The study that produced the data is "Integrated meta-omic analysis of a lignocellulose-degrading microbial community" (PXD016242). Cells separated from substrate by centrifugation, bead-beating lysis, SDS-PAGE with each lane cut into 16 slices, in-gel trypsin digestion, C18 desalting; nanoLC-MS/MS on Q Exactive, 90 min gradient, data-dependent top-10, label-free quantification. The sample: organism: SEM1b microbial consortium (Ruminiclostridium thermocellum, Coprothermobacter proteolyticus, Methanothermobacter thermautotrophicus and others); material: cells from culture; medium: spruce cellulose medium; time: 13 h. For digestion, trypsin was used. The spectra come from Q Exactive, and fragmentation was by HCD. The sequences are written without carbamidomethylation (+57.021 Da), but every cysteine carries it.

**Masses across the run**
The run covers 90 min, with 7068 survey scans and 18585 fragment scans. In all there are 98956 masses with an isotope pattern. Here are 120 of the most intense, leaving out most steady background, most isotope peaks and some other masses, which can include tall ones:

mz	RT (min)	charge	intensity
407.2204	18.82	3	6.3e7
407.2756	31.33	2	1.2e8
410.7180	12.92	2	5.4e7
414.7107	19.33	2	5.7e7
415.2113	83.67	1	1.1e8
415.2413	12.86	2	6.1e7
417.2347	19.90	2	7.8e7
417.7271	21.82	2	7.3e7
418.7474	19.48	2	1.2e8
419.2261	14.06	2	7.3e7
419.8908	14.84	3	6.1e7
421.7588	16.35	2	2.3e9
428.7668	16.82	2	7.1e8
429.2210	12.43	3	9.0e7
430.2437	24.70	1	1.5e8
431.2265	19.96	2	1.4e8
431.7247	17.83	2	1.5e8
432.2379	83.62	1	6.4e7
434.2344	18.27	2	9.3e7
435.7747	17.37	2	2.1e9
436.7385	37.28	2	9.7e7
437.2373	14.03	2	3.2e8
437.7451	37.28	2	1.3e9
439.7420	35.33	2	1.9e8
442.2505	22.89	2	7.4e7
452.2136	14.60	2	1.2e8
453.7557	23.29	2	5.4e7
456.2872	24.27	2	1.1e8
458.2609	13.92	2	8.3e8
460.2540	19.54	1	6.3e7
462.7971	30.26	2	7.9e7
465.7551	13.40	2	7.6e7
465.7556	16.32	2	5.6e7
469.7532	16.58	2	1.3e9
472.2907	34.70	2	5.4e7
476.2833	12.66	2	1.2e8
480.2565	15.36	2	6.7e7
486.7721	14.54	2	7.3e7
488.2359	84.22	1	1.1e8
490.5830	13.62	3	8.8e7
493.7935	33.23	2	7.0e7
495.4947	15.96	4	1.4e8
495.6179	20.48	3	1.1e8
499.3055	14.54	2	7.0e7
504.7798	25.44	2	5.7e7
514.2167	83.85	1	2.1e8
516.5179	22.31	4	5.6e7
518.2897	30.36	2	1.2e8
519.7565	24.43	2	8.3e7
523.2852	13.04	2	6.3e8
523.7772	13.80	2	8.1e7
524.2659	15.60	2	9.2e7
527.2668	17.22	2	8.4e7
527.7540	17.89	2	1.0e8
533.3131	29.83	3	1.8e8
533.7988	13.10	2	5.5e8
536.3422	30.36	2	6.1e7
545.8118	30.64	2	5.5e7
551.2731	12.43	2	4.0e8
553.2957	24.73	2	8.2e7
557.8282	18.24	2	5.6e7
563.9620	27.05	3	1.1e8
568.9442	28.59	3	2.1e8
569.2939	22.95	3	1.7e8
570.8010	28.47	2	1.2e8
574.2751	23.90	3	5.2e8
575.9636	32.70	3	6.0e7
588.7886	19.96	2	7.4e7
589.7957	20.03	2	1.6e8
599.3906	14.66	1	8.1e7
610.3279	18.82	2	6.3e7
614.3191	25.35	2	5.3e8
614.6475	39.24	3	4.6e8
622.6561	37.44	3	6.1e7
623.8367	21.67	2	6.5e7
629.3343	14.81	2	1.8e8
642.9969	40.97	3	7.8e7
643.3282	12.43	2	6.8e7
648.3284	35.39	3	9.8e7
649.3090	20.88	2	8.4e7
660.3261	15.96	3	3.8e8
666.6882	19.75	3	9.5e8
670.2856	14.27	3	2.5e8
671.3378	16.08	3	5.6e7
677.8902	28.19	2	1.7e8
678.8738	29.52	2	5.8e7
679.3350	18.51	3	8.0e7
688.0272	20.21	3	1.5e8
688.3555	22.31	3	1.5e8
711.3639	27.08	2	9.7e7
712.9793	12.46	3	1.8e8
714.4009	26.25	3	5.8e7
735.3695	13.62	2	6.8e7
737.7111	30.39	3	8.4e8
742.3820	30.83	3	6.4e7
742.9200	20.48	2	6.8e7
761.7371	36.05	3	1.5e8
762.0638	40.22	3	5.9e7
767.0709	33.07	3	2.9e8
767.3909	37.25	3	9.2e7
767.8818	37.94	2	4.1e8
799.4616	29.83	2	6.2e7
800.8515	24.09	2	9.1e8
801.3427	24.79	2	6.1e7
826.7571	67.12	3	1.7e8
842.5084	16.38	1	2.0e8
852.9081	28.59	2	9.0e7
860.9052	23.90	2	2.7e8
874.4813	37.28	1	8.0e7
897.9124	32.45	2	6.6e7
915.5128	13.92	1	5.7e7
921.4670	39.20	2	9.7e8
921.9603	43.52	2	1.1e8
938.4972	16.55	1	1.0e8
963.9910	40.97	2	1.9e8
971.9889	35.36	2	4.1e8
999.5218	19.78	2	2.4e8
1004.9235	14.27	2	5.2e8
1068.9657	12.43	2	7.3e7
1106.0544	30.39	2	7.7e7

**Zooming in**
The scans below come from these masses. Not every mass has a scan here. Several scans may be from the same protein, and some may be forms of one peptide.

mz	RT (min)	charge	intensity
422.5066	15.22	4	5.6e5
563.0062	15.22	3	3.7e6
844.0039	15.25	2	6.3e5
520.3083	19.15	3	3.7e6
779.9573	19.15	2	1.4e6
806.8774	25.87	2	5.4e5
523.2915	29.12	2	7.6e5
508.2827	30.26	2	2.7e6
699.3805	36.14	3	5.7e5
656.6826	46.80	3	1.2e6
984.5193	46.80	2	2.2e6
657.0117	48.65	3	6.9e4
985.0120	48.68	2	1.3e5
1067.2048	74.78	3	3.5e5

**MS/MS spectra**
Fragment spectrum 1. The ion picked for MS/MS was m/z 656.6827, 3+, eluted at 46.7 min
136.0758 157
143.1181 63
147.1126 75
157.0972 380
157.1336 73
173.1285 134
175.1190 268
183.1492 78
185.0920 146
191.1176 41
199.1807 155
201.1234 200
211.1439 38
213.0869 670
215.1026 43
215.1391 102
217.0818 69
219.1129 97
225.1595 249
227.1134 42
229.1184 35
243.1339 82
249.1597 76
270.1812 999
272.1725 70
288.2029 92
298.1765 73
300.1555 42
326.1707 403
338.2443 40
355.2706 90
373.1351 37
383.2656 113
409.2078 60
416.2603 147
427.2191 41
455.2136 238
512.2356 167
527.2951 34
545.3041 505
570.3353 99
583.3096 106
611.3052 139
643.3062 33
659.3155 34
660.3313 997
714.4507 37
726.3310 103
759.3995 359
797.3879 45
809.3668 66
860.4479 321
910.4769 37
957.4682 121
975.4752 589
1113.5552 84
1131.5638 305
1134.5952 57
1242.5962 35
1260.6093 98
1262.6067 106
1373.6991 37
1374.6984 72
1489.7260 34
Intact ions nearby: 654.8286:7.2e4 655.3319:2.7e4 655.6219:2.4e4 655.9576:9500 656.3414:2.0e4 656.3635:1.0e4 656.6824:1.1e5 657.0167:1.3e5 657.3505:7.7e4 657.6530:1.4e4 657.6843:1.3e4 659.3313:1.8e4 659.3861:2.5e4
Best hit: GVLLPDIEGVDTVDEQIR, 0.99
From: Putative 3,4-dihydroxyphenylacetate 2,3-dioxygenase (COPRO5265_0525, B5Y7Y6, Coprothermobacter proteolyticus)
Explained peaks:
175.12 → y1+
288.20 → y2+
416.26 → y3+
545.30 → y4+
660.33 → y5+
759.40 → y6+
860.45 → y7+
975.48 → y8+
1131.56 → y10+
1260.61 → y11+
1373.70 → y12+
157.10 → b2+
270.18 → b3+
383.27 → b4+
527.30 → y4-H2O+
643.31 → y5-NH3+
957.47 → y8-H2O+
1113.56 → y10-H2O+
1242.60 → y11-H2O+
355.27 → a4+
173.13 → internal-TV-CO
183.15 → internal-LP-CO
185.09 → internal-PD-CO
201.12 → internal-TV
211.14 → internal-LP
213.09 → internal-PD
215.10 → internal-VD
215.14 → internal-IE-CO
217.08 → internal-DT
229.12 → internal-DI
243.13 → internal-IE
300.16 → internal-IEG
326.17 → internal-LPD
373.14 → internal-DEQ
455.21 → internal-PDIE
512.24 → internal-PDIEG
611.31 → internal-PDIEGV

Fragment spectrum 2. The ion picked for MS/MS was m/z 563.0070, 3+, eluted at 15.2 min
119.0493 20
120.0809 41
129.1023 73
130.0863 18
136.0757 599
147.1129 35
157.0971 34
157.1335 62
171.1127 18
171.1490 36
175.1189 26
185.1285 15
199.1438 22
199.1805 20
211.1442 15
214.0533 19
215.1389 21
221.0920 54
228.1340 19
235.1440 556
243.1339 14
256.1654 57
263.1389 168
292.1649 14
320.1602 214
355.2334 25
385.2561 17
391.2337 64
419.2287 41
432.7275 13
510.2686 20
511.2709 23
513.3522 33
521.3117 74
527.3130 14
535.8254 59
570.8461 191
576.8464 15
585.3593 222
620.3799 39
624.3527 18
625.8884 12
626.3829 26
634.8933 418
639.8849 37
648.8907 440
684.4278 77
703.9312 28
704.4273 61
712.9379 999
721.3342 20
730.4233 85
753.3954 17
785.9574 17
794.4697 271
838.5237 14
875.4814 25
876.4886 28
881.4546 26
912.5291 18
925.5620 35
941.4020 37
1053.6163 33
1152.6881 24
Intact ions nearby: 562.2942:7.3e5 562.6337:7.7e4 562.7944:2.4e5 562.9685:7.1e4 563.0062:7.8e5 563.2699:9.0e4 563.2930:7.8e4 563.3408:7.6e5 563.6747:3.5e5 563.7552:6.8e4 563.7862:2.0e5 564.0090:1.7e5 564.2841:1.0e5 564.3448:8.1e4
Best hit: VYGVVVQSSVRPLRK, 0.99
From: Putative 3,4-dihydroxyphenylacetate 2,3-dioxygenase (COPRO5265_0525, B5Y7Y6, Coprothermobacter proteolyticus)
Explained peaks:
147.11 → y1+
513.35 → y4+
535.83 → y9++
585.36 → y10++
634.89 → y11++
684.43 → y12++
712.94 → y13++
794.47 → y14++
263.14 → b2+
320.16 → b3+
419.23 → b4+
129.10 → y1-H2O+
130.09 → y1-NH3+
838.52 → y7-NH3+
925.56 → y8-NH3+
1053.62 → y9-NH3+
527.31 → y9-NH3++
1152.69 → y10-NH3+
576.85 → y10-NH3++
625.89 → y11-H2O++
626.38 → y11-NH3++
703.93 → y13-H2O++
704.43 → y13-NH3++
785.96 → y14-NH3++
235.14 → a2+
292.16 → a3+
391.23 → a4+
157.10 → internal-GV
171.15 → internal-VV-CO
199.14 → internal-VV
211.14 → internal-PL
221.09 → internal-YG
228.13 → internal-VQ
256.17 → internal-GVV
355.23 → internal-GVVV
136.08 → immonium Y

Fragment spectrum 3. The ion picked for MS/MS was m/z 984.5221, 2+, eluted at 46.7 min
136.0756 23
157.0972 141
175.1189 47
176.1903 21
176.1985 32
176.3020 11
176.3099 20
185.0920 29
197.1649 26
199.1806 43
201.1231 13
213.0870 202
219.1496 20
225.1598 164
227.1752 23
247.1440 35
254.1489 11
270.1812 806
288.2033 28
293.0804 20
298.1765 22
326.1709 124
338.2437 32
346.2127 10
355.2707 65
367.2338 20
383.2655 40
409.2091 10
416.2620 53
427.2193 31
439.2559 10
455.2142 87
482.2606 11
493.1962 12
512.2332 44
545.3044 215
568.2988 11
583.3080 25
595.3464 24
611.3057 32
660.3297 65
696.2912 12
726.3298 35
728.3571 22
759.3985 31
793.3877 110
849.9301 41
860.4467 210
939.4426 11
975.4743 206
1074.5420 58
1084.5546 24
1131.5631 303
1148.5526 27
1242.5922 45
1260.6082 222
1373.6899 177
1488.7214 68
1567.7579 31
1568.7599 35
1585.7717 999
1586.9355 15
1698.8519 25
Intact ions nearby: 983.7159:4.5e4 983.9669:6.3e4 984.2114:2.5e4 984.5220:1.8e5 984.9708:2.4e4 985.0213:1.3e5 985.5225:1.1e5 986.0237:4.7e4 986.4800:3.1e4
The same neutral mass as scan 1, at another charge and at about the same time. Shared peaks include that scan's y4+, y5+, y6+, y7+, y8+, y10+, y11+ and y12+.
Best hit: GVLLPDIEGVDTVDEQIR, 0.99
From: Putative 3,4-dihydroxyphenylacetate 2,3-dioxygenase (COPRO5265_0525, B5Y7Y6, Coprothermobacter proteolyticus)
Explained peaks:
175.12 → y1+
288.20 → y2+
416.26 → y3+
545.30 → y4+
660.33 → y5+
759.40 → y6+
860.45 → y7+
975.47 → y8+
1074.54 → y9+
1131.56 → y10+
1260.61 → y11+
1373.69 → y12+
1488.72 → y13+
1585.77 → y14+
793.39 → y14++
1698.85 → y15+
849.93 → y15++
157.10 → b2+
270.18 → b3+
383.27 → b4+
595.35 → b6+
1242.59 → y11-H2O+
1567.76 → y14-H2O+
355.27 → a4+
185.09 → internal-PD-CO
199.18 → internal-LL-CO
201.12 → internal-TV
213.09 → internal-PD
227.18 → internal-LL
326.17 → internal-LPD
439.26 → internal-LLPD
455.21 → internal-PDIE
512.23 → internal-PDIEG
611.31 → internal-PDIEGV
1568.76 → y14-H2O+ isotope

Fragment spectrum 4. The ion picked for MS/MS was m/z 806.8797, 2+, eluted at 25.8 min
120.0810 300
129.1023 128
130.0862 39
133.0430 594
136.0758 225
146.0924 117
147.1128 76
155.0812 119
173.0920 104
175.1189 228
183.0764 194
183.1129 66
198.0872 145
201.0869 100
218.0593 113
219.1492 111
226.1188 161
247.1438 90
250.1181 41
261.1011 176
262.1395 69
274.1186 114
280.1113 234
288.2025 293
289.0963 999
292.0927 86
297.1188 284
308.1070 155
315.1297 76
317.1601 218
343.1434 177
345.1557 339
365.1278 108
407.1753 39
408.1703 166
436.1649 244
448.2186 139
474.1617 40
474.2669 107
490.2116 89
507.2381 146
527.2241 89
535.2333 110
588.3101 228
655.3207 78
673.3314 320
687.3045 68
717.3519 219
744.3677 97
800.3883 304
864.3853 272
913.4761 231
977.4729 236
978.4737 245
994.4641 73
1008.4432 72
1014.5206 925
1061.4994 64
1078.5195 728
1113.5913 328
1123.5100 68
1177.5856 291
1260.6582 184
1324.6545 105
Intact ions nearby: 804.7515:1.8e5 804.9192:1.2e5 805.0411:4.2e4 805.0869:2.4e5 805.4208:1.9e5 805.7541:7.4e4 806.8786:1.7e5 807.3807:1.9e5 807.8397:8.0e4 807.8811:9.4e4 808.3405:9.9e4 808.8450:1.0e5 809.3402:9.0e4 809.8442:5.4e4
Best hit: AGCFVTLM(+15.99)ENGELR, 0.99
From: Putative 3,4-dihydroxyphenylacetate 2,3-dioxygenase (COPRO5265_0525, B5Y7Y6, Coprothermobacter proteolyticus)
Explained peaks:
175.12 → y1+
288.20 → y2+
474.27 → y4+
588.31 → y5+
717.35 → y6+
864.39 → y7+
977.47 → y8+
1078.52 → y9+
1177.59 → y10+
1324.65 → y11+
289.10 → b3+
436.16 → b4+
535.23 → b5+
800.39 → y7-CH4SO+
913.48 → y8-CH4SO+
1014.52 → y9-CH4SO+
1061.50 → y9-NH3+
1113.59 → y10-CH4SO+
1260.66 → y11-CH4SO+
261.10 → a3+
408.17 → a4+
507.24 → a5+
365.13 → internal-GCF
407.18 → internal-CFV
120.08 → immonium F
133.04 → immonium C(cam)
978.47 → y8+ isotope

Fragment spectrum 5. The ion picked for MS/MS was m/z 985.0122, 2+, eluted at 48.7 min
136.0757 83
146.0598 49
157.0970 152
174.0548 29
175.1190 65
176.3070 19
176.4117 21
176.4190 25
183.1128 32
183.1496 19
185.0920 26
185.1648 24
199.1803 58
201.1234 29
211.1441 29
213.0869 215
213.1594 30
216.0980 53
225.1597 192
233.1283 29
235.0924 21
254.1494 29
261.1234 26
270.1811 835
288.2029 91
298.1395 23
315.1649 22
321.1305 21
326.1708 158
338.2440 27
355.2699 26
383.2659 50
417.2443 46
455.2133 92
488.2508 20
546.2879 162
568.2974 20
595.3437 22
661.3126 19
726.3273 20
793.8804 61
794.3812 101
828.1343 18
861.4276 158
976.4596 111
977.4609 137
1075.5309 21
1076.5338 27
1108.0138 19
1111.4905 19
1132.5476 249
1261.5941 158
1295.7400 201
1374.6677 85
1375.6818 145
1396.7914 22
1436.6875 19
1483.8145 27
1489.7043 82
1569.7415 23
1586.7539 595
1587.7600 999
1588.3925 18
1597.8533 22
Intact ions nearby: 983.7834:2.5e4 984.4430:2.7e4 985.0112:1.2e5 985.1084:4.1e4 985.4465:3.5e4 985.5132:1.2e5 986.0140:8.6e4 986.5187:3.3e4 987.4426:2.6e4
Relative to scan 3, the neutral mass is about 0.98 Da heavier. Shared peaks include that scan's b2+, b3+, b4+, b6+, y1+ and y2+. Moved by the same mass: that scan's y3+ to 417.24, y4+ to 546.29, y5+ to 661.31, y7+ to 861.43, y8+ to 976.46.
Best hit: GVLLPDIEGVDTVDEQ(+0.98)IR, 0.99
From: Putative 3,4-dihydroxyphenylacetate 2,3-dioxygenase (COPRO5265_0525, B5Y7Y6, Coprothermobacter proteolyticus)
Explained peaks:
175.12 → y1+
288.20 → y2+
417.24 → y3+
546.29 → y4+
661.31 → y5+
861.43 → y7+
976.46 → y8+
1075.53 → y9+
1132.55 → y10+
1261.59 → y11+
1374.67 → y12+
1489.70 → y13+
1586.75 → y14+
793.88 → y14++
157.10 → b2+
270.18 → b3+
383.27 → b4+
595.34 → b6+
1569.74 → y14-NH3+
355.27 → a4+
183.11 → internal-TV-H2O
183.15 → internal-LP-CO
185.09 → internal-PD-CO
185.16 → internal-VL-CO
201.12 → internal-TV
211.14 → internal-LP
213.09 → internal-PD
213.16 → internal-VL
326.17 → internal-LPD
455.21 → internal-PDIE
794.38 → y14++ isotope
977.46 → y8+ isotope
1076.53 → y9+ isotope
1587.76 → y14+ isotope

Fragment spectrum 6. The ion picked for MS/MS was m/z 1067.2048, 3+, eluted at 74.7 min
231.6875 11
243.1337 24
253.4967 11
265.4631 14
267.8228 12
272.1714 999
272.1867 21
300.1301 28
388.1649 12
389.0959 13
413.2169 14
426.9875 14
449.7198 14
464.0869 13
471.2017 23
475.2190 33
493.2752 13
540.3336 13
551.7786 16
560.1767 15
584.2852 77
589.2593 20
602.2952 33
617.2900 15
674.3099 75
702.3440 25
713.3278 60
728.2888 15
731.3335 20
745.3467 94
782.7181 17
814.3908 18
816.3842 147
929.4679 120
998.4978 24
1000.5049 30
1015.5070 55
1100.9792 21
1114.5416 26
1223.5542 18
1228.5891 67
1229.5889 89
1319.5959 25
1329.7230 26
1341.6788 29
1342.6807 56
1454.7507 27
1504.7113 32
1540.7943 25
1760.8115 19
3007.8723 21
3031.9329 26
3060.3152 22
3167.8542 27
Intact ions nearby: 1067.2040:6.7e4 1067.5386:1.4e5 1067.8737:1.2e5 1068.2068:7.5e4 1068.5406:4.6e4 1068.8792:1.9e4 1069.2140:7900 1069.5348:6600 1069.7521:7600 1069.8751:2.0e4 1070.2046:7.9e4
Best hit: GCIGTIEPVYDNLALEIINNAIAAGTEDPR, 0.99
From: Putative 3,4-dihydroxyphenylacetate 2,3-dioxygenase (COPRO5265_0525, B5Y7Y6, Coprothermobacter proteolyticus)
Explained peaks:
272.17 → y2+
617.29 → y5+
674.31 → y6+
745.35 → y7+
816.38 → y8+
929.47 → y9+
1000.50 → y10+
1114.54 → y11+
1228.59 → y12+
1341.68 → y13+
1454.75 → y14+
388.16 → b4+
602.30 → b6+
731.33 → b7+
1319.60 → b12+
471.20 → b5-H2O+
584.29 → b6-H2O+
713.33 → b7-H2O+
243.13 → internal-IE
300.13 → internal-NNA
413.22 → internal-INNA
475.22 → internal-PVYD
589.26 → internal-PVYDN
702.34 → internal-PVYDNL
1229.59 → y12+ isotope

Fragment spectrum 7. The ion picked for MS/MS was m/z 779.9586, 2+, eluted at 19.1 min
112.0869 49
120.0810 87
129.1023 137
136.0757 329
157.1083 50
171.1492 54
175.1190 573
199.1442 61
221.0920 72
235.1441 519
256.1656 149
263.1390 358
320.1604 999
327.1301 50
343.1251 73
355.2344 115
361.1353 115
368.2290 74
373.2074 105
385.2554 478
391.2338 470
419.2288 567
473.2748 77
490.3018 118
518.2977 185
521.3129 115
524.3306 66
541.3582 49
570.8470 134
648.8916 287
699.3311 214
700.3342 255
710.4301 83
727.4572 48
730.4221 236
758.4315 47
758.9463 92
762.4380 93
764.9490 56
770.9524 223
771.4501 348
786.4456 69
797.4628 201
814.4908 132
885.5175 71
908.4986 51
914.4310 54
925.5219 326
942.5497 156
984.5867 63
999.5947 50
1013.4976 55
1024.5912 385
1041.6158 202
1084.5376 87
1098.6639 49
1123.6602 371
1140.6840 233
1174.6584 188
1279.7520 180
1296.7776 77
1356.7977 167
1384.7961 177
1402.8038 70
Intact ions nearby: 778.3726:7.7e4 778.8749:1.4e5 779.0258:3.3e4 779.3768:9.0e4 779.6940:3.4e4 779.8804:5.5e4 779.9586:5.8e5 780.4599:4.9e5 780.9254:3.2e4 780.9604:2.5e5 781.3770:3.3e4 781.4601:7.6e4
Relative to scan 2, this peptide measures about 128.10 Da lighter. Recurring here: scan 2's b2+, b3+ and b4+. Moved by the same mass, divided by the ion's charge: scan 2's y4+ to 385.26 (y3+ here), y10++ to 521.31 (y9++ here), y11++ to 570.85 (y10++ here), y13++ to 648.89 (y12++ here), y14++ to 730.42 (y13++ here).
Best hit: VYGVVVQSSVRPLR, 0.99
From: Putative 3,4-dihydroxyphenylacetate 2,3-dioxygenase (COPRO5265_0525, B5Y7Y6, Coprothermobacter proteolyticus)
Explained peaks:
175.12 → y1+
385.26 → y3+
541.36 → y4+
727.46 → y6+
814.49 → y7+
942.55 → y8+
1041.62 → y9+
521.31 → y9++
1140.68 → y10+
570.85 → y10++
1296.78 → y12+
648.89 → y12++
730.42 → y13++
263.14 → b2+
320.16 → b3+
419.23 → b4+
518.30 → b5+
1174.66 → b11+
1384.80 → b13+
157.11 → y1-H2O+
368.23 → y3-NH3+
524.33 → y4-NH3+
710.43 → y6-NH3+
797.46 → y7-NH3+
925.52 → y8-NH3+
1024.59 → y9-NH3+
1123.66 → y10-NH3+
1279.75 → y12-NH3+
235.14 → a2+
391.23 → a4+
490.30 → a5+
1356.80 → a13+
770.95 → precursor-H2O++
771.45 → precursor-NH3++
171.15 → internal-VV-CO
199.14 → internal-VV
221.09 → internal-YG
256.17 → internal-GVV
355.23 → internal-GVVV
112.09 → immonium R-NH3
136.08 → immonium Y

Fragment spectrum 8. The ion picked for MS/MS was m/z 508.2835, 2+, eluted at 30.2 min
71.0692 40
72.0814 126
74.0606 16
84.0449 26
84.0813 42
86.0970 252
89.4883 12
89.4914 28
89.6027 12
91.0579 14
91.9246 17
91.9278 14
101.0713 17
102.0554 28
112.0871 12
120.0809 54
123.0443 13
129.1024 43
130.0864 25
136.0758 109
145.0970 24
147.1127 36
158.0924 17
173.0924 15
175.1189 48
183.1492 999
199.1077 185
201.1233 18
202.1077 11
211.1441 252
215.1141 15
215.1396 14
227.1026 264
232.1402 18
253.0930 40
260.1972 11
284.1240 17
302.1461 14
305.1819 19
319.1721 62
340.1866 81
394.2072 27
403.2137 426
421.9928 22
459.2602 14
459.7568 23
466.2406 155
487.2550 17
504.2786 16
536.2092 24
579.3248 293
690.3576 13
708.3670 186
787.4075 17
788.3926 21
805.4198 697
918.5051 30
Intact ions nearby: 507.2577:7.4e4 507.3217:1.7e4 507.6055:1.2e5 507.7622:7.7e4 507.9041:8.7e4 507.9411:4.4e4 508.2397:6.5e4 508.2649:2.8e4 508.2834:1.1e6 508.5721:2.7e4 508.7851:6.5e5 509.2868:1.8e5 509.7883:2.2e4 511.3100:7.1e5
Best hit: PLPELFSGR, 0.99
From: Putative 3,4-dihydroxyphenylacetate 2,3-dioxygenase (COPRO5265_0525, B5Y7Y6, Coprothermobacter proteolyticus)
Explained peaks:
175.12 → y1+
232.14 → y2+
319.17 → y3+
466.24 → y4+
579.32 → y5+
708.37 → y6+
805.42 → y7+
403.21 → y7++
918.51 → y8+
459.76 → y8++
211.14 → b2+
158.09 → y1-NH3+
215.11 → y2-NH3+
302.15 → y3-NH3+
690.36 → y6-H2O+
787.41 → y7-H2O+
788.39 → y7-NH3+
394.21 → y7-H2O++
183.15 → a2+
199.11 → internal-PE-CO
227.10 → internal-PE
340.19 → internal-LPE
487.26 → internal-PELF
84.04 → immonium E-H2O
86.10 → immonium L/I
102.06 → immonium E
112.09 → immonium R-NH3
120.08 → immonium F

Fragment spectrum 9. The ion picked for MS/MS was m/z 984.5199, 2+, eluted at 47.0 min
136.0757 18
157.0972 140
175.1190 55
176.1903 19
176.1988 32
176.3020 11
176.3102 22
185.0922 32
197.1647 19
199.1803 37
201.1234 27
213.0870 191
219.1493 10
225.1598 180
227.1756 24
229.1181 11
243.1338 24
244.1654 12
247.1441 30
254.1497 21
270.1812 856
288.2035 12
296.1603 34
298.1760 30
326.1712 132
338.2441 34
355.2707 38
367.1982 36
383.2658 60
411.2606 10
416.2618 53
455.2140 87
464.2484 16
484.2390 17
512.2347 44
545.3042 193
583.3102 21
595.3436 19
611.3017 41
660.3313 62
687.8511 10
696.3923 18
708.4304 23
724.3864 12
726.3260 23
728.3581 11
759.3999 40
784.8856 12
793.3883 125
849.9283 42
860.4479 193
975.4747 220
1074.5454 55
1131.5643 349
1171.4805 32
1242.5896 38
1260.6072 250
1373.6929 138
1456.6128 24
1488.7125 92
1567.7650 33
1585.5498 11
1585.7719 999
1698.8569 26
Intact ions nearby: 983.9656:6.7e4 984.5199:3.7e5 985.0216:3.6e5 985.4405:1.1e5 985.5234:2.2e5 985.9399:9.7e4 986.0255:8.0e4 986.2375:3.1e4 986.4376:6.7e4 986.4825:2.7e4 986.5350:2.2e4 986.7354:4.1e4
The same neutral mass as scan 1, at another charge and at about the same time. Recurring here: scan 1's y4+, y5+, y6+, y7+, y8+, y10+, y11+ and y12+.
Best hit: GVLLPDIEGVDTVDEQIR, 0.99
From: Putative 3,4-dihydroxyphenylacetate 2,3-dioxygenase (COPRO5265_0525, B5Y7Y6, Coprothermobacter proteolyticus)
Explained peaks:
175.12 → y1+
288.20 → y2+
416.26 → y3+
545.30 → y4+
660.33 → y5+
759.40 → y6+
860.45 → y7+
975.47 → y8+
1074.55 → y9+
1131.56 → y10+
1260.61 → y11+
1373.69 → y12+
1488.71 → y13+
1585.77 → y14+
793.39 → y14++
1698.86 → y15+
849.93 → y15++
157.10 → b2+
270.18 → b3+
383.27 → b4+
595.34 → b6+
708.43 → b7+
1242.59 → y11-H2O+
1567.77 → y14-H2O+
355.27 → a4+
185.09 → internal-PD-CO
199.18 → internal-LL-CO
201.12 → internal-TV
213.09 → internal-PD
227.18 → internal-LL
229.12 → internal-DI
243.13 → internal-IE
326.17 → internal-LPD
455.21 → internal-PDIE
512.23 → internal-PDIEG
611.30 → internal-PDIEGV

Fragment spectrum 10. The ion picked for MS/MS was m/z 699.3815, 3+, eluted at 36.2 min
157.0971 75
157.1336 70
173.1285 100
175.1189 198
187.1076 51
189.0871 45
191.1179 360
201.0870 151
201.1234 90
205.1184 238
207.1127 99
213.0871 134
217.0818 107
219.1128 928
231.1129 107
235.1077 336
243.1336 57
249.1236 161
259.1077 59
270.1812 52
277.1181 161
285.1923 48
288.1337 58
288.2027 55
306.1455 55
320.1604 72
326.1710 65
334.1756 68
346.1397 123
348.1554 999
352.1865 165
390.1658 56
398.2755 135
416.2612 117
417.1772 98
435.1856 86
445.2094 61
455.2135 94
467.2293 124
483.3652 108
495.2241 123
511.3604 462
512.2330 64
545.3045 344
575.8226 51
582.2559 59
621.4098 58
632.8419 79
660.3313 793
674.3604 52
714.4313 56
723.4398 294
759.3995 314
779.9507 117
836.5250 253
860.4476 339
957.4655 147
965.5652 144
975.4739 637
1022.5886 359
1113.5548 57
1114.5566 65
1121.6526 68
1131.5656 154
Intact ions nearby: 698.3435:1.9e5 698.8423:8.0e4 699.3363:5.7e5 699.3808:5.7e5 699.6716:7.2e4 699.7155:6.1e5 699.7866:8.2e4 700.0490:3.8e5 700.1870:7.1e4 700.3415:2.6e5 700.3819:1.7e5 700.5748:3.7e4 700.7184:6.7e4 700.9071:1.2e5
Relative to scan 3, the neutral mass is about 128.09 Da heavier. Shared peaks include scan 3's y2+, y3+, y4+, y5+, y6+, y7+, y8+ and y10+. Shifted by that mass: scan 3's b2+ to 285.19 (b3+ here), b3+ to 398.28 (b4+ here), b4+ to 511.36 (b5+ here), b6+ to 723.44 (b7+ here).
Best hit: KGVLLPDIEGVDTVDEQIR, 0.99
From: Putative 3,4-dihydroxyphenylacetate 2,3-dioxygenase (COPRO5265_0525, B5Y7Y6, Coprothermobacter proteolyticus)
Explained peaks:
175.12 → y1+
288.20 → y2+
416.26 → y3+
545.30 → y4+
660.33 → y5+
759.40 → y6+
860.45 → y7+
975.47 → y8+
1131.57 → y10+
285.19 → b3+
398.28 → b4+
511.36 → b5+
723.44 → b7+
836.53 → b8+
965.57 → b9+
1022.59 → b10+
1121.65 → b11+
957.47 → y8-H2O+
1113.55 → y10-H2O+
483.37 → a5+
157.10 → internal-GV
173.13 → internal-TV-CO
189.09 → internal-DT-CO
201.12 → internal-TV
213.09 → internal-PD
217.08 → internal-DT
243.13 → internal-IE
270.18 → internal-GVL
326.17 → internal-LPD
455.21 → internal-PDIE
512.23 → internal-PDIEG
1114.56 → y10-H2O+ isotope

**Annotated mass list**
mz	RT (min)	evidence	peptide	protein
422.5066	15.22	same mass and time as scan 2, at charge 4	VYGVVVQSSVRPLRK	Putative 3,4-dihydroxyphenylacetate 2,3-dioxygenase (B5Y7Y6)
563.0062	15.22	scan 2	VYGVVVQSSVRPLRK	Putative 3,4-dihydroxyphenylacetate 2,3-dioxygenase (B5Y7Y6)
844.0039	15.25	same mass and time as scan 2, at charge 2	VYGVVVQSSVRPLRK	Putative 3,4-dihydroxyphenylacetate 2,3-dioxygenase (B5Y7Y6)
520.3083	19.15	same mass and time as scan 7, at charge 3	VYGVVVQSSVRPLR	Putative 3,4-dihydroxyphenylacetate 2,3-dioxygenase (B5Y7Y6)
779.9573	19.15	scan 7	VYGVVVQSSVRPLR	Putative 3,4-dihydroxyphenylacetate 2,3-dioxygenase (B5Y7Y6)
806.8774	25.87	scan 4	AGCFVTLM(+15.99)ENGELR	Putative 3,4-dihydroxyphenylacetate 2,3-dioxygenase (B5Y7Y6)
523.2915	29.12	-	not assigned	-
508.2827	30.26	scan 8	PLPELFSGR	Putative 3,4-dihydroxyphenylacetate 2,3-dioxygenase (B5Y7Y6)
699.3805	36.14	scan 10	KGVLLPDIEGVDTVDEQIR	Putative 3,4-dihydroxyphenylacetate 2,3-dioxygenase (B5Y7Y6)
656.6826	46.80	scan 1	GVLLPDIEGVDTVDEQIR	Putative 3,4-dihydroxyphenylacetate 2,3-dioxygenase (B5Y7Y6)
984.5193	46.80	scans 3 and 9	GVLLPDIEGVDTVDEQIR	Putative 3,4-dihydroxyphenylacetate 2,3-dioxygenase (B5Y7Y6)
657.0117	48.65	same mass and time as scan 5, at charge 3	GVLLPDIEGVDTVDEQ(+0.98)IR	Putative 3,4-dihydroxyphenylacetate 2,3-dioxygenase (B5Y7Y6)
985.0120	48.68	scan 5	GVLLPDIEGVDTVDEQ(+0.98)IR	Putative 3,4-dihydroxyphenylacetate 2,3-dioxygenase (B5Y7Y6)
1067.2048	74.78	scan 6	GCIGTIEPVYDNLALEIINNAIAAGTEDPR	Putative 3,4-dihydroxyphenylacetate 2,3-dioxygenase (B5Y7Y6)

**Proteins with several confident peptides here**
- Scans 1, 2, 3, 4, 5, 6, 7, 8, 9 and 10: 7 peptides of Putative 3,4-dihydroxyphenylacetate 2,3-dioxygenase (COPRO5265_0525, B5Y7Y6, Coprothermobacter proteolyticus). These scans cover residues 32-84 and 119-151 of its 176 residues.